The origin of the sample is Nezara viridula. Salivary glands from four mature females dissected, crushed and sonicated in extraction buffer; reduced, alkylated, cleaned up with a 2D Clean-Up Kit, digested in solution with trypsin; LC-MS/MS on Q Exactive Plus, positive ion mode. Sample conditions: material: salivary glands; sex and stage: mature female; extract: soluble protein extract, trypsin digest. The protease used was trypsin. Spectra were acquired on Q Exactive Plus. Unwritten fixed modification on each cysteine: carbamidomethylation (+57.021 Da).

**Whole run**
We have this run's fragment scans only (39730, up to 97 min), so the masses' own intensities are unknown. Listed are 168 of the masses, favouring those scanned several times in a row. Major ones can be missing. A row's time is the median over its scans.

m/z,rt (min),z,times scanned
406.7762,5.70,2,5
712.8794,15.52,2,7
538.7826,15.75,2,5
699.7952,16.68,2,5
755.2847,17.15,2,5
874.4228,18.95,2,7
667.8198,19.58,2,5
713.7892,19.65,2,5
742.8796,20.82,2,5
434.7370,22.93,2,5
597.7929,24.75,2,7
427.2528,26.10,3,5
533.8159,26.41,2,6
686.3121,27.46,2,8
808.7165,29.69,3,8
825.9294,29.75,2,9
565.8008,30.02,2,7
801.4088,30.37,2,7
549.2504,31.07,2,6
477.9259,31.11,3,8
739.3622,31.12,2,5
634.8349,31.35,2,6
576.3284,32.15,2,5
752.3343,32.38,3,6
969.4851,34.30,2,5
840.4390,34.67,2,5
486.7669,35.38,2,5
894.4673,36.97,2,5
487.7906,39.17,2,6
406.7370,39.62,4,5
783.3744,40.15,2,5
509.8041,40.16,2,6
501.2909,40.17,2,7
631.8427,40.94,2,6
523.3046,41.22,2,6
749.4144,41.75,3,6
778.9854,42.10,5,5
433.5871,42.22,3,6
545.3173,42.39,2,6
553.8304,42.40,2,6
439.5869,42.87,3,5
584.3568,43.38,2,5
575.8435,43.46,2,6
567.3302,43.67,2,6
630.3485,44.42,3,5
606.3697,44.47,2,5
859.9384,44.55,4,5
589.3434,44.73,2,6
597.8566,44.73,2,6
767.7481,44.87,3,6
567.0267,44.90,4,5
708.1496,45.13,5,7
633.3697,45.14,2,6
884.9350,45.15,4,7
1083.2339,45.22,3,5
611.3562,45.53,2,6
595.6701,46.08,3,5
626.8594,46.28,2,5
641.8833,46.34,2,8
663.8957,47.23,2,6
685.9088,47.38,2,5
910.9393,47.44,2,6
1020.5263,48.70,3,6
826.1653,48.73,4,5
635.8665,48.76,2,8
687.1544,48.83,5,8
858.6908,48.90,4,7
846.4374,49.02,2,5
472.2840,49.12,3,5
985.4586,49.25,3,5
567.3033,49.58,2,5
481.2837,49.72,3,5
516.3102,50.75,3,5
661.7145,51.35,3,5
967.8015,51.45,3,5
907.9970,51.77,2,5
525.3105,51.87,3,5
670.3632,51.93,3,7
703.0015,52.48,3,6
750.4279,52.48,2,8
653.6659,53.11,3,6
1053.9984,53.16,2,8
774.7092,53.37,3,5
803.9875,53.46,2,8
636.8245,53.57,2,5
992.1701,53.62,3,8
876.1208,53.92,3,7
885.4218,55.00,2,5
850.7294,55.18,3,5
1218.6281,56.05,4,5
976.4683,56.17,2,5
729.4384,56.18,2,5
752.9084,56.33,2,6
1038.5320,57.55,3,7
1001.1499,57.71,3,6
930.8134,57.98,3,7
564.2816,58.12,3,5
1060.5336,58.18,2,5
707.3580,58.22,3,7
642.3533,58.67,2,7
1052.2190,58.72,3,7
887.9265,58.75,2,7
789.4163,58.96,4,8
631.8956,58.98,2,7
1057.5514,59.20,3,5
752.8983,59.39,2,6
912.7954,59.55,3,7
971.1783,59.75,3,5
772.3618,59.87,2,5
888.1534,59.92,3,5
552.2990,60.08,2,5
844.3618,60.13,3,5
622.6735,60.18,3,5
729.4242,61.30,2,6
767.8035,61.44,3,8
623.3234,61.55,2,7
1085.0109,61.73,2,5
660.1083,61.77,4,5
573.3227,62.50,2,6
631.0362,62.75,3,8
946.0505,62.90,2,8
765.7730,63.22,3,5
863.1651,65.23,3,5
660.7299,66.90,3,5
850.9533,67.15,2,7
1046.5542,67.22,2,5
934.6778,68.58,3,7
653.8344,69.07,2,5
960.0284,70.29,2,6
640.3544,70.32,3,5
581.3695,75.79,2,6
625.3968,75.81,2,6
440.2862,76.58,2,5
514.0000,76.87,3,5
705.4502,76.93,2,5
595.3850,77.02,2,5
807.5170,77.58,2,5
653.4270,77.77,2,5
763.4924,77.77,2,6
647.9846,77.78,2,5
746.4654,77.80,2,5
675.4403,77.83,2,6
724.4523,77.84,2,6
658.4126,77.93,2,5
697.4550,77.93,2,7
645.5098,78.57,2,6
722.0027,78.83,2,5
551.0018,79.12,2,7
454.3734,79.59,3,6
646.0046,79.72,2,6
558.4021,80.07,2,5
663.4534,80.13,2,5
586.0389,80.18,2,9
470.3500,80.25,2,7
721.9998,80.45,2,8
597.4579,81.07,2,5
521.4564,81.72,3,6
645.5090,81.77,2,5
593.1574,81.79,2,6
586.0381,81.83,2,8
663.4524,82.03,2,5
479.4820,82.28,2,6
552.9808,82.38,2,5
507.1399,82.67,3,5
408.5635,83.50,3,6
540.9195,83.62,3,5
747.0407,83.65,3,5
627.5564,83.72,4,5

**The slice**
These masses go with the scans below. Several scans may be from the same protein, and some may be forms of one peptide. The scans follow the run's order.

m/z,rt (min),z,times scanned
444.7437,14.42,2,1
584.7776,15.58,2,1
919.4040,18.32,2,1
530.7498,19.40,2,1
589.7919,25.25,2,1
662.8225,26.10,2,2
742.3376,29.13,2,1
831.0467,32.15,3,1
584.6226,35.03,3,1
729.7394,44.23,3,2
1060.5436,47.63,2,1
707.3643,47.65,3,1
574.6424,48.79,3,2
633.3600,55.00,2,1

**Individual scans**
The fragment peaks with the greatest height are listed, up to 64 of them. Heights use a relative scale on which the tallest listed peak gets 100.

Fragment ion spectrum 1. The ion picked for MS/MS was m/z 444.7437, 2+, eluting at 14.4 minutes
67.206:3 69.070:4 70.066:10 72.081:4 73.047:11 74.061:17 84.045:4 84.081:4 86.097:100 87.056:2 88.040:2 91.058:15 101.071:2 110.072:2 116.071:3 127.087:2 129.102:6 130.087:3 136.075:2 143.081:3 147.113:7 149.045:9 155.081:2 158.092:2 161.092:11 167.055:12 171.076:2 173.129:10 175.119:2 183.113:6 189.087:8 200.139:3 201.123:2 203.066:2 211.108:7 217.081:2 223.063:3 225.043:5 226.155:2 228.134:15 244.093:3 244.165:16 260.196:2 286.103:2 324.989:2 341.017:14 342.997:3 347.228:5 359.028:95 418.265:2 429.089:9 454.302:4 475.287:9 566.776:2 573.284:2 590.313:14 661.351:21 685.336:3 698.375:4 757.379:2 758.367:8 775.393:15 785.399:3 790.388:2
Assignment: INAN[Deamidated]GASLK
Estimated confidence: confident, 99%
Source protein: Fascin (NEZAVI_LOCUS764, A0A9P0E1R9)
Explained peaks: 84.081 (immonium K-NH3), 86.097 (immonium L/I), 87.056 (immonium N), 129.102 (y1-H2O), 130.087 (y1-NH3), 147.113 (y1), 200.139 (a2), 201.123 (y4-NH3²⁺), 211.108 (b2-NH3), 228.134 (b2), 244.093 (int(AN[Deamidated]G)), 260.196 (y2), 347.228 (y3), 418.265 (y4), 475.287 (y5), 573.284 (y6-NH3), 590.313 (y6), 661.351 (y7), 757.379 (y8-H2O), 758.367 (y8-NH3), 775.393 (y8)

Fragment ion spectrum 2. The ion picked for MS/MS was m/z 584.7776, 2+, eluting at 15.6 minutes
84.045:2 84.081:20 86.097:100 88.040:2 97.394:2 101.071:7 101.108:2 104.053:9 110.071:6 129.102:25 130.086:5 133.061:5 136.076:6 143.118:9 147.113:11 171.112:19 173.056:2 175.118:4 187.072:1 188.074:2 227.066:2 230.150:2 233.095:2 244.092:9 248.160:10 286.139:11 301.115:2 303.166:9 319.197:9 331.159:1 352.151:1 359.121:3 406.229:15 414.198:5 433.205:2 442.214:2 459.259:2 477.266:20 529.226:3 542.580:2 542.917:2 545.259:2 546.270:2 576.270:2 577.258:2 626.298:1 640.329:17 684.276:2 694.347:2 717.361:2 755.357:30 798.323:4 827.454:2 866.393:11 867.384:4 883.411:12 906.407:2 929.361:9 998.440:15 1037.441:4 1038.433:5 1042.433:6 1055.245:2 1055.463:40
Assignment: LGDQDYASATK
Estimated confidence: confident, 99%
Source protein: Fascin (NEZAVI_LOCUS764, A0A9P0E1R9)
Explained peaks: 84.045 (immonium Q-NH3), 84.081 (immonium K-NH3), 86.097 (immonium L/I), 88.040 (immonium D), 101.071 (immonium Q), 101.108 (immonium K), 129.102 (y1-H2O), 130.086 (y1-NH3), 136.076 (immonium Y), 143.118 (a2), 147.113 (y1), 171.112 (b2), 173.056 (int(GD)), 230.150 (y2-H2O), 244.092 (int(DQ)), 248.160 (y2), 286.139 (b3), 301.115 (int(GDQ)), 319.197 (y3), 331.159 (int(ASAT)), 359.121 (int(DQD)), 406.229 (y4), 414.198 (b4), 433.205 (y8-H2O²⁺), 442.214 (y8²⁺), 459.259 (y5-H2O), 477.266 (y5), 529.226 (b5), 640.329 (y6), 755.357 (y7), 866.393 (y8-NH3), 883.411 (y8), 998.440 (y9), 1038.433 (y10-NH3), 1055.463 (y10)

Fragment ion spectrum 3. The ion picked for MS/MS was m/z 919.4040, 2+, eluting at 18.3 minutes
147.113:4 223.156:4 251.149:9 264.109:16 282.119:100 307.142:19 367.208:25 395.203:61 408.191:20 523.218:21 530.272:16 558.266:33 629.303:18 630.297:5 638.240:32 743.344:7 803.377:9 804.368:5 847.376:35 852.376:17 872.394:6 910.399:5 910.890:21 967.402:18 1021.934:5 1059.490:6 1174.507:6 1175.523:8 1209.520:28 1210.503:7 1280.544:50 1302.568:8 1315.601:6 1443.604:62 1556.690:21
Assignment: SGHLYANQDTIDDTCK
Estimated confidence: confident, 99%
Source protein: Fascin (NEZAVI_LOCUS764, A0A9P0E1R9)
Explained peaks: 147.113 (y1), 223.156 (int(HL-CO)), 251.149 (int(HL)), 264.109 (b3-H2O), 282.119 (b3), 307.142 (y2), 367.208 (a4), 395.203 (b4), 408.191 (y3), 523.218 (y4), 530.272 (a5), 558.266 (b5), 629.303 (b6), 638.240 (y5), 743.344 (b7), 847.376 (y14²⁺), 852.376 (y7), 910.399 (precursor-H2O²⁺), 910.890 (precursor-NH3²⁺), 967.402 (y8), 1280.544 (y11), 1315.601 (b12), 1443.604 (y12), 1556.690 (y13)

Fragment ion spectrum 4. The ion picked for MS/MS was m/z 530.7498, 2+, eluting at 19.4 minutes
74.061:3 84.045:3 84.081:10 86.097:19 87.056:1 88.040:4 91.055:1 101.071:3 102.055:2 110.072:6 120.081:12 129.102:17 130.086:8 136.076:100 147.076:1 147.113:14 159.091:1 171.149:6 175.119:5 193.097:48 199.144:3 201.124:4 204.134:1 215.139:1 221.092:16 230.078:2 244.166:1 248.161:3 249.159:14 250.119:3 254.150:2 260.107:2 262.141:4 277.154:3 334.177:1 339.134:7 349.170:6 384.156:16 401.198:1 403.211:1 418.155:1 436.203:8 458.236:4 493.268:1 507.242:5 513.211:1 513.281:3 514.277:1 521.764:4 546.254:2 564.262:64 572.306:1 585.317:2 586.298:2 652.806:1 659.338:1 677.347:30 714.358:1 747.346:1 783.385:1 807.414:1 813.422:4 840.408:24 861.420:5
Assignment: GYYLGASSDK
Estimated confidence: confident, 99%
Source protein: Fascin (NEZAVI_LOCUS764, A0A9P0E1R9)
Explained peaks: 84.081 (immonium K-NH3), 86.097 (immonium L/I), 88.040 (immonium D), 129.102 (y1-H2O), 130.086 (y1-NH3), 136.076 (immonium Y), 147.113 (y1), 193.097 (a2), 221.092 (b2), 249.159 (int(YL-CO)), 262.141 (y2), 277.154 (int(YL)), 334.177 (int(YLG)), 349.170 (y3), 384.156 (b3), 436.203 (y4), 507.242 (y5), 546.254 (y6-H2O), 564.262 (y6), 659.338 (y7-H2O), 677.347 (y7), 840.408 (y8)

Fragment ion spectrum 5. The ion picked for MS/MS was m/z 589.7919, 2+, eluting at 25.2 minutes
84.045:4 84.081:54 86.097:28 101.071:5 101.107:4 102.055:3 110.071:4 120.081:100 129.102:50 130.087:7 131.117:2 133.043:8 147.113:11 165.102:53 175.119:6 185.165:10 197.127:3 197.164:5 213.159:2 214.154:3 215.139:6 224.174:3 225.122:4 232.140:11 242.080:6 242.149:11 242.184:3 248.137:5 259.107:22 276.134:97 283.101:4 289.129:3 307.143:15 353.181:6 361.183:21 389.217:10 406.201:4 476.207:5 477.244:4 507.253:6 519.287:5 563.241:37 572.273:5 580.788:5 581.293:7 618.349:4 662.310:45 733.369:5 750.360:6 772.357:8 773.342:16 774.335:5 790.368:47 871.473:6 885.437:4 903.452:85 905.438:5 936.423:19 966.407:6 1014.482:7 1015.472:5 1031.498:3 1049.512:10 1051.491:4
Assignment: FQIQVSDEGR
Estimated confidence: confident, 99%
Source protein: Fascin (NEZAVI_LOCUS764, A0A9P0E1R9)
Explained peaks: 84.045 (immonium E-H2O), 86.097 (immonium L/I), 101.071 (immonium Q), 102.055 (immonium E), 120.081 (immonium F), 175.119 (y1), 214.154 (int(QI-CO)), 232.140 (y2), 242.149 (int(QI)), 248.137 (a2), 259.107 (b2-NH3), 276.134 (b2), 361.183 (y3), 389.217 (b3), 476.207 (y4), 507.253 (y9-H2O²⁺), 563.241 (y5), 580.788 (precursor-H2O²⁺), 662.310 (y6), 772.357 (y7-H2O), 773.342 (y7-NH3), 790.368 (y7), 885.437 (y8-H2O), 903.452 (y8), 1014.482 (y9-NH3)

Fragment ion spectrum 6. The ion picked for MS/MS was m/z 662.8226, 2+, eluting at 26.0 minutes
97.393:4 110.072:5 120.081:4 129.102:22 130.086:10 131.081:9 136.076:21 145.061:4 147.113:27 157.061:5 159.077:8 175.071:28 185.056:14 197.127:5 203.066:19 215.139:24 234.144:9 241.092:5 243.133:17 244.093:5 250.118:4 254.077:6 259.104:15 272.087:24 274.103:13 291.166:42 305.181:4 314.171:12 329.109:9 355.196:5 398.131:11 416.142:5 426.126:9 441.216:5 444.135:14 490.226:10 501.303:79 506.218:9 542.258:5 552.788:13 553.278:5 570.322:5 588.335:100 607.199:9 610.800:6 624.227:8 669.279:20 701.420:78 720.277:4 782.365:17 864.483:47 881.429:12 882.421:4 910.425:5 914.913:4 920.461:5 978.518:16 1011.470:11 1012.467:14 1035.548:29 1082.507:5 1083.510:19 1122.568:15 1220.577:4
Assignment: DSSGNYLSPIGSK
Estimated confidence: confident, 99%
Source protein: Fascin (NEZAVI_LOCUS764, A0A9P0E1R9)
Explained peaks: 129.102 (y1-H2O), 130.086 (y1-NH3), 136.076 (immonium Y), 145.061 (int(SG)), 147.113 (y1), 175.071 (a2), 185.056 (b2-H2O), 203.066 (b2), 234.144 (y2), 241.092 (int(SGN-H2O)), 259.104 (int(SGN)), 272.087 (b3-H2O), 291.166 (y3), 329.109 (b4-H2O), 355.196 (int(SPIG)), 444.135 (b5-NH3), 501.303 (y5), 552.788 (y11-H2O²⁺), 553.278 (y11-NH3²⁺), 570.322 (y6-H2O), 588.335 (y6), 607.199 (b6-NH3), 624.227 (b6), 701.420 (y7), 720.277 (b7-NH3), 864.483 (y8), 978.518 (y9), 1035.548 (y10)
Likely co-fragmented peptide: ELATQIYDESR/2 at m/z 662.82, with 243.133 (b2), 314.171 (b3), 506.218 (y4), 782.365 (y6), 910.425 (y7), 1011.470 (y8), 1082.507 (y9)

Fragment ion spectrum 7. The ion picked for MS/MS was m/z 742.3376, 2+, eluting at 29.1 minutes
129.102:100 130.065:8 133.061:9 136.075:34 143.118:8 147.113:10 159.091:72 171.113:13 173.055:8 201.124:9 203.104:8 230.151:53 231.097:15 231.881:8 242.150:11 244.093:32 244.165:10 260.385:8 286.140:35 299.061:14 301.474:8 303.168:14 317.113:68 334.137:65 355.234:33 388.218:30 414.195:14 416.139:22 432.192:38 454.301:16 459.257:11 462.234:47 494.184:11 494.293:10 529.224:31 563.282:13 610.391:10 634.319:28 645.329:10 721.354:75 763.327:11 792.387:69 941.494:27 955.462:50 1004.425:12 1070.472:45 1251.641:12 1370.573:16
Relative to scan 2, the neutral mass is about 315.12 Da heavier. The peaks in common include that scan's b2, b3, b4 and b5. Shifted by that mass: that scan's y1 to 462.234 (y3 here), y2 to 563.282 (y4 here), y3 to 634.319 (y5 here), y4 to 721.354 (y6 here), y5 to 792.387 (y7 here).
Assignment: LGDQDYASATKWE
Estimated confidence: confident, 99%
Source protein: Fascin (NEZAVI_LOCUS764, A0A9P0E1R9)
Explained peaks: 136.075 (immonium Y), 143.118 (a2), 159.091 (immonium W), 171.113 (b2), 173.055 (int(GD)), 230.151 (int(TK)), 244.093 (int(DQ)), 286.140 (b3), 334.137 (y2), 388.218 (int(SATK)), 414.195 (b4), 416.139 (int(GDQD)), 462.234 (y3), 529.224 (b5), 563.282 (y4), 634.319 (y5), 721.354 (y6), 763.327 (b7), 792.387 (y7), 955.462 (y8), 1004.425 (b10-H2O), 1070.472 (y9), 1370.573 (y12)

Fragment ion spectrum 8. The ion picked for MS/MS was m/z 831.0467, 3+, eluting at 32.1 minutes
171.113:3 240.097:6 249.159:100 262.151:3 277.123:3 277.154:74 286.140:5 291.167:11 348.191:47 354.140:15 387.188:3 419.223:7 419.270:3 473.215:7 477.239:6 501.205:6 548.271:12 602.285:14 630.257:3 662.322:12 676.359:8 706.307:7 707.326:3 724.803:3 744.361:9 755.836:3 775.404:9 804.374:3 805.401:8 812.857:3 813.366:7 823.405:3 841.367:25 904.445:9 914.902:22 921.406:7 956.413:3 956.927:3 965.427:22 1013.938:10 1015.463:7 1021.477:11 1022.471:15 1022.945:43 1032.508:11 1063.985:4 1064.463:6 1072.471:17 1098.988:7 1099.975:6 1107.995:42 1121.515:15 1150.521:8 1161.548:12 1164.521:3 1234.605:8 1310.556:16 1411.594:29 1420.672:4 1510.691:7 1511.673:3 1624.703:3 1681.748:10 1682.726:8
Assignment: YLAVDTFGNVTCESEEKEQGSK
Estimated confidence: confident, 99%
Source protein: Fascin (NEZAVI_LOCUS764, A0A9P0E1R9)
Explained peaks: 171.113 (int(AV)), 249.159 (a2), 277.154 (b2), 286.140 (int(AVD)), 291.167 (y3), 348.191 (b3), 387.188 (int(EEK)), 419.223 (y4), 548.271 (y5), 676.359 (y6), 706.307 (y12²⁺), 755.836 (y13²⁺), 805.401 (y7), 812.857 (y14²⁺), 813.366 (y14²⁺ 13C), 841.367 (y15²⁺), 914.902 (y16²⁺), 956.413 (y17-H2O²⁺), 956.927 (y17-NH3²⁺), 965.427 (y17²⁺), 1013.938 (y18-H2O²⁺), 1021.477 (y9), 1022.945 (y18²⁺), 1072.471 (y19²⁺), 1098.988 (y20-H2O²⁺), 1107.995 (y20²⁺), 1150.521 (y10), 1164.521 (y21²⁺), 1310.556 (y11), 1411.594 (y12), 1510.691 (y13), 1624.703 (y14), 1681.748 (y15)

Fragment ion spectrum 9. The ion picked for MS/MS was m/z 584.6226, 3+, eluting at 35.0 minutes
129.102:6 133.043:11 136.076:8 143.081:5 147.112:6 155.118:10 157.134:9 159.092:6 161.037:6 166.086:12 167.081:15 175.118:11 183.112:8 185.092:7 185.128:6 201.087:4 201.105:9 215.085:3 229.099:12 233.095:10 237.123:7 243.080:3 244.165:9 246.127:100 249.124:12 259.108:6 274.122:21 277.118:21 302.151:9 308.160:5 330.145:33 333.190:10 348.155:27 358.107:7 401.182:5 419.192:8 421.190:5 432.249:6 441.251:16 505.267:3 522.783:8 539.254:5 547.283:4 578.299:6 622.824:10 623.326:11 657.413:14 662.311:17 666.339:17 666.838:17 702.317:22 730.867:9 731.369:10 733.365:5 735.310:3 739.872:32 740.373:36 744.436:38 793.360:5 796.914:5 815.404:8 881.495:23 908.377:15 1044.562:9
Assignment: CLFSAEYHSGQLALR
Estimated confidence: confident, 99%
Source protein: Fascin (NEZAVI_LOCUS764, A0A9P0E1R9)
Explained peaks: 133.043 (a1), 136.076 (immonium Y), 157.134 (int(LA-CO)), 175.118 (y1), 185.128 (int(LA)), 201.087 (int(AE)), 246.127 (a2), 274.122 (b2), 421.190 (b3), 432.249 (y8-H2O²⁺), 441.251 (y8²⁺), 522.783 (y9²⁺), 578.299 (y10-H2O²⁺), 622.824 (y11²⁺), 623.326 (y11²⁺ 13C), 666.339 (y12²⁺), 666.838 (y12²⁺ 13C), 730.867 (y13-H2O²⁺), 731.369 (y13-H2O²⁺ 13C), 739.872 (y13²⁺), 740.373 (y13²⁺ 13C), 744.436 (y7), 881.495 (y8), 1044.562 (y9)

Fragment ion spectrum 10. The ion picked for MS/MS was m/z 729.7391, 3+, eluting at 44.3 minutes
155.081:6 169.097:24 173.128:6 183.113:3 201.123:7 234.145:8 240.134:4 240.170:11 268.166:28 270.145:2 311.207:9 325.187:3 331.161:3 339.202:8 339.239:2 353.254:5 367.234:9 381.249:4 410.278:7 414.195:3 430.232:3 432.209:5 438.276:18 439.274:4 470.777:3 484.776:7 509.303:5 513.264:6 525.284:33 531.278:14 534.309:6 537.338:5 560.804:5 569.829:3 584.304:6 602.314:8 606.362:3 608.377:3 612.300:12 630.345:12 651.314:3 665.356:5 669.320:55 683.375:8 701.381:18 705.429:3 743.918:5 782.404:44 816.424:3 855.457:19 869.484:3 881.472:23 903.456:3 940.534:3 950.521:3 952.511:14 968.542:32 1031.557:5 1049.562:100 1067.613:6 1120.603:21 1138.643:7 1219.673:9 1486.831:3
Assignment: none found

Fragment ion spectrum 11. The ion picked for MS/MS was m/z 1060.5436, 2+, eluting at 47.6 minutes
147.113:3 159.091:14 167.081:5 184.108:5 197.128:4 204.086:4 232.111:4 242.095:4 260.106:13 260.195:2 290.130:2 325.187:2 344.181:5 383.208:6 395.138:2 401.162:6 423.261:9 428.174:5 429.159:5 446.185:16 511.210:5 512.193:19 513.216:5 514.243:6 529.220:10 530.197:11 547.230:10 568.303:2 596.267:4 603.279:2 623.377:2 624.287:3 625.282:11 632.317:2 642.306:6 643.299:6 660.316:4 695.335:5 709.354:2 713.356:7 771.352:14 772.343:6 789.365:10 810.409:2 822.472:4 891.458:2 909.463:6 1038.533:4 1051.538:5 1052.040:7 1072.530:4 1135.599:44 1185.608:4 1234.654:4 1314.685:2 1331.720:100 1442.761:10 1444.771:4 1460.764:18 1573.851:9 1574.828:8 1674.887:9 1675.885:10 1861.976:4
Assignment: QMWTLEPVPSEAQTVYLK
Estimated confidence: confident, 99%
Source protein: Fascin (NEZAVI_LOCUS764, A0A9P0E1R9)
Explained peaks: 147.113 (y1), 159.091 (immonium W), 197.128 (int(PV)), 232.111 (a2), 242.095 (b2-H2O), 260.106 (b2), 260.195 (y2), 344.181 (int(TLE)), 423.261 (y3), 428.174 (b3-H2O), 429.159 (b3-NH3), 446.185 (b3), 529.220 (b4-H2O), 547.230 (b4), 568.303 (y10²⁺), 623.377 (y5), 642.306 (b5-H2O), 660.316 (b5), 771.352 (b6-H2O), 789.365 (b6), 822.472 (y7), 1051.538 (precursor-H2O²⁺), 1052.040 (precursor-H2O²⁺ 13C), 1135.599 (y10), 1234.654 (y11), 1314.685 (y12-NH3), 1331.720 (y12), 1442.761 (y13-H2O), 1460.764 (y13), 1573.851 (y14), 1674.887 (y15), 1675.885 (y15 13C)

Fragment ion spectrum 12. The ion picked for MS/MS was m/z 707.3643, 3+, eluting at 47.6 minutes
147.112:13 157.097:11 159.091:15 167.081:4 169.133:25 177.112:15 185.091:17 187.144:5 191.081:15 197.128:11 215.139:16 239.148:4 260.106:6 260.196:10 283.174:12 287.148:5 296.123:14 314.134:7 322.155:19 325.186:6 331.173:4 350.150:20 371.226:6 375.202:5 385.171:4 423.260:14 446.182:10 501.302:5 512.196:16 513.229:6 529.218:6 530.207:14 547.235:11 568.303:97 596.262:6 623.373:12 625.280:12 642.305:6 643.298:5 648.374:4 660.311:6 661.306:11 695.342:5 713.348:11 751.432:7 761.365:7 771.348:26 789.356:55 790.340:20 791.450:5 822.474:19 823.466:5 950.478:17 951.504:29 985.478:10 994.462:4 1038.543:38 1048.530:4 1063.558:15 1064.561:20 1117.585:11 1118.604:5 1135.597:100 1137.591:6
The same neutral mass as scan 11, at another charge and at about the same time. Recurring here: that scan's b6, y1, y2, y3, y5, y7, y10 and y10²⁺.
Assignment: QMWTLEPVPSEAQTVYLK
Estimated confidence: confident, 99%
Source protein: Fascin (NEZAVI_LOCUS764, A0A9P0E1R9)
Explained peaks: 147.112 (y1), 157.097 (int(PS-CO)), 159.091 (immonium W), 167.081 (int(PS-H2O)), 169.133 (int(PV-CO)), 185.091 (int(PS)), 187.144 (int(TL-CO)), 197.128 (int(PV)), 215.139 (int(TL)), 260.106 (b2), 260.196 (y2), 296.123 (int(PSE-H2O)), 314.134 (int(PSE)), 385.171 (int(PSEA)), 423.260 (y3), 446.182 (b3), 513.229 (int(PSEAQ)), 529.218 (b4-H2O), 530.207 (b4-NH3), 547.235 (b4), 568.303 (y10²⁺), 623.373 (y5), 642.305 (b5-H2O), 660.311 (b5), 751.432 (y6), 761.365 (a6), 771.348 (b6-H2O), 789.356 (b6), 822.474 (y7), 951.504 (y8), 985.478 (b8), 1038.543 (y9), 1117.585 (y10-H2O), 1135.597 (y10)
Likely co-fragmented peptide: YWLCAAFGPSIK/2 at m/z 706.86, with 350.150 (b2), 501.302 (y5), 648.374 (y6), 950.478 (y9), 1063.558 (y10)

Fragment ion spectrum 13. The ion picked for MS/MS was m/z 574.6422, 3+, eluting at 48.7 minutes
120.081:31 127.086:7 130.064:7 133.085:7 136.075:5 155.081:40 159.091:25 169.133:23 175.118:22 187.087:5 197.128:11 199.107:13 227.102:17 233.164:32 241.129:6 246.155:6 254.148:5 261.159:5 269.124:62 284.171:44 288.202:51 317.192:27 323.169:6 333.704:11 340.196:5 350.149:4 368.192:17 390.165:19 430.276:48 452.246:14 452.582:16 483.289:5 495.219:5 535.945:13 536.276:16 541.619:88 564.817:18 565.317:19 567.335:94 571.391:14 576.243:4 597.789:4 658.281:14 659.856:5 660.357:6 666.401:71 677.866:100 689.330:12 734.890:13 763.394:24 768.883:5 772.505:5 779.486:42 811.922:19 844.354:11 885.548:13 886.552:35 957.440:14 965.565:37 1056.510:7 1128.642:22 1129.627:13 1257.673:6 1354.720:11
Assignment: VPGNPEYWLVHLAAR
Estimated confidence: confident, 99%
Source protein: Fascin (NEZAVI_LOCUS764, A0A9P0E1R9)
Explained peaks: 127.086 (int(PG-CO)), 136.075 (immonium Y), 155.081 (int(PG)), 159.091 (immonium W), 169.133 (a2), 175.118 (y1), 197.128 (b2), 199.107 (int(PE-CO)), 227.102 (int(PE)), 246.155 (y2), 254.148 (b3), 269.124 (int(PGN)), 284.171 (y5²⁺), 317.192 (y3), 333.704 (y6²⁺), 340.196 (a4), 350.149 (int(YW)), 368.192 (b4), 390.165 (int(PEY)), 430.276 (y4), 483.289 (y8²⁺), 495.219 (int(PGNPE)), 541.619 (y14³⁺), 564.817 (y9²⁺), 565.317 (y9²⁺ 13C), 567.335 (y5), 576.243 (int(PEYW)), 658.281 (int(PGNPEY)), 666.401 (y6), 677.866 (y11²⁺), 689.330 (int(PEYWL)), 734.890 (y12²⁺), 763.394 (y13²⁺), 779.486 (y7), 811.922 (y14²⁺), 965.565 (y8), 1056.510 (b9), 1257.673 (y10), 1354.720 (y11)

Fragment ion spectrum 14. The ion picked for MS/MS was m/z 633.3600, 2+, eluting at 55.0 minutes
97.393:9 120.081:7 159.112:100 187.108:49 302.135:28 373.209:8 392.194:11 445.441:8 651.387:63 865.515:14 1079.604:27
Assignment: SVDVTIPFFLK
Estimated confidence: probable, 90%
Source protein: glutathione transferase (NEZAVI_LOCUS14416, A0A9P0HR35)
Explained peaks: 120.081 (immonium F), 159.112 (a2), 187.108 (b2), 302.135 (b3), 392.194 (int(PFF)), 651.387 (y5), 865.515 (y7), 1079.604 (y9)

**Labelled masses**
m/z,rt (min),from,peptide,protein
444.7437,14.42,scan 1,INAN[Deamidated]GASLK,Fascin (A0A9P0E1R9)
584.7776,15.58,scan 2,LGDQDYASATK,Fascin (A0A9P0E1R9)
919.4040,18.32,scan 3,SGHLYANQDTIDDTCK,Fascin (A0A9P0E1R9)
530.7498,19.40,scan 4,GYYLGASSDK,Fascin (A0A9P0E1R9)
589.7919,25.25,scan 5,FQIQVSDEGR,Fascin (A0A9P0E1R9)
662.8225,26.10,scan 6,DSSGNYLSPIGSK,Fascin (A0A9P0E1R9)
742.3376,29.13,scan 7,LGDQDYASATKWE,Fascin (A0A9P0E1R9)
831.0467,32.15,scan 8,YLAVDTFGNVTCESEEKEQGSK,Fascin (A0A9P0E1R9)
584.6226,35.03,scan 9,CLFSAEYHSGQLALR,Fascin (A0A9P0E1R9)
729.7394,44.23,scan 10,not assigned,-
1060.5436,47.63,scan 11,QMWTLEPVPSEAQTVYLK,Fascin (A0A9P0E1R9)
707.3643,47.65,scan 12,QMWTLEPVPSEAQTVYLK,Fascin (A0A9P0E1R9)
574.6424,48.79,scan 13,VPGNPEYWLVHLAAR,Fascin (A0A9P0E1R9)
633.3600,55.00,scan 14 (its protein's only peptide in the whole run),SVDVTIPFFLK,glutathione transferase (A0A9P0HR35) (rests on one peptide)

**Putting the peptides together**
- Scans 1, 2, 3, 4, 5, 6, 7, 8, 9, 11, 12 and 13: 11 peptides of Fascin (NEZAVI_LOCUS764, A0A9P0E1R9). These scans cover residues 44-52, 55-72, 78-109, 118-127, 134-148, 221-248, 372-387 and 497-509 of its 510 residues.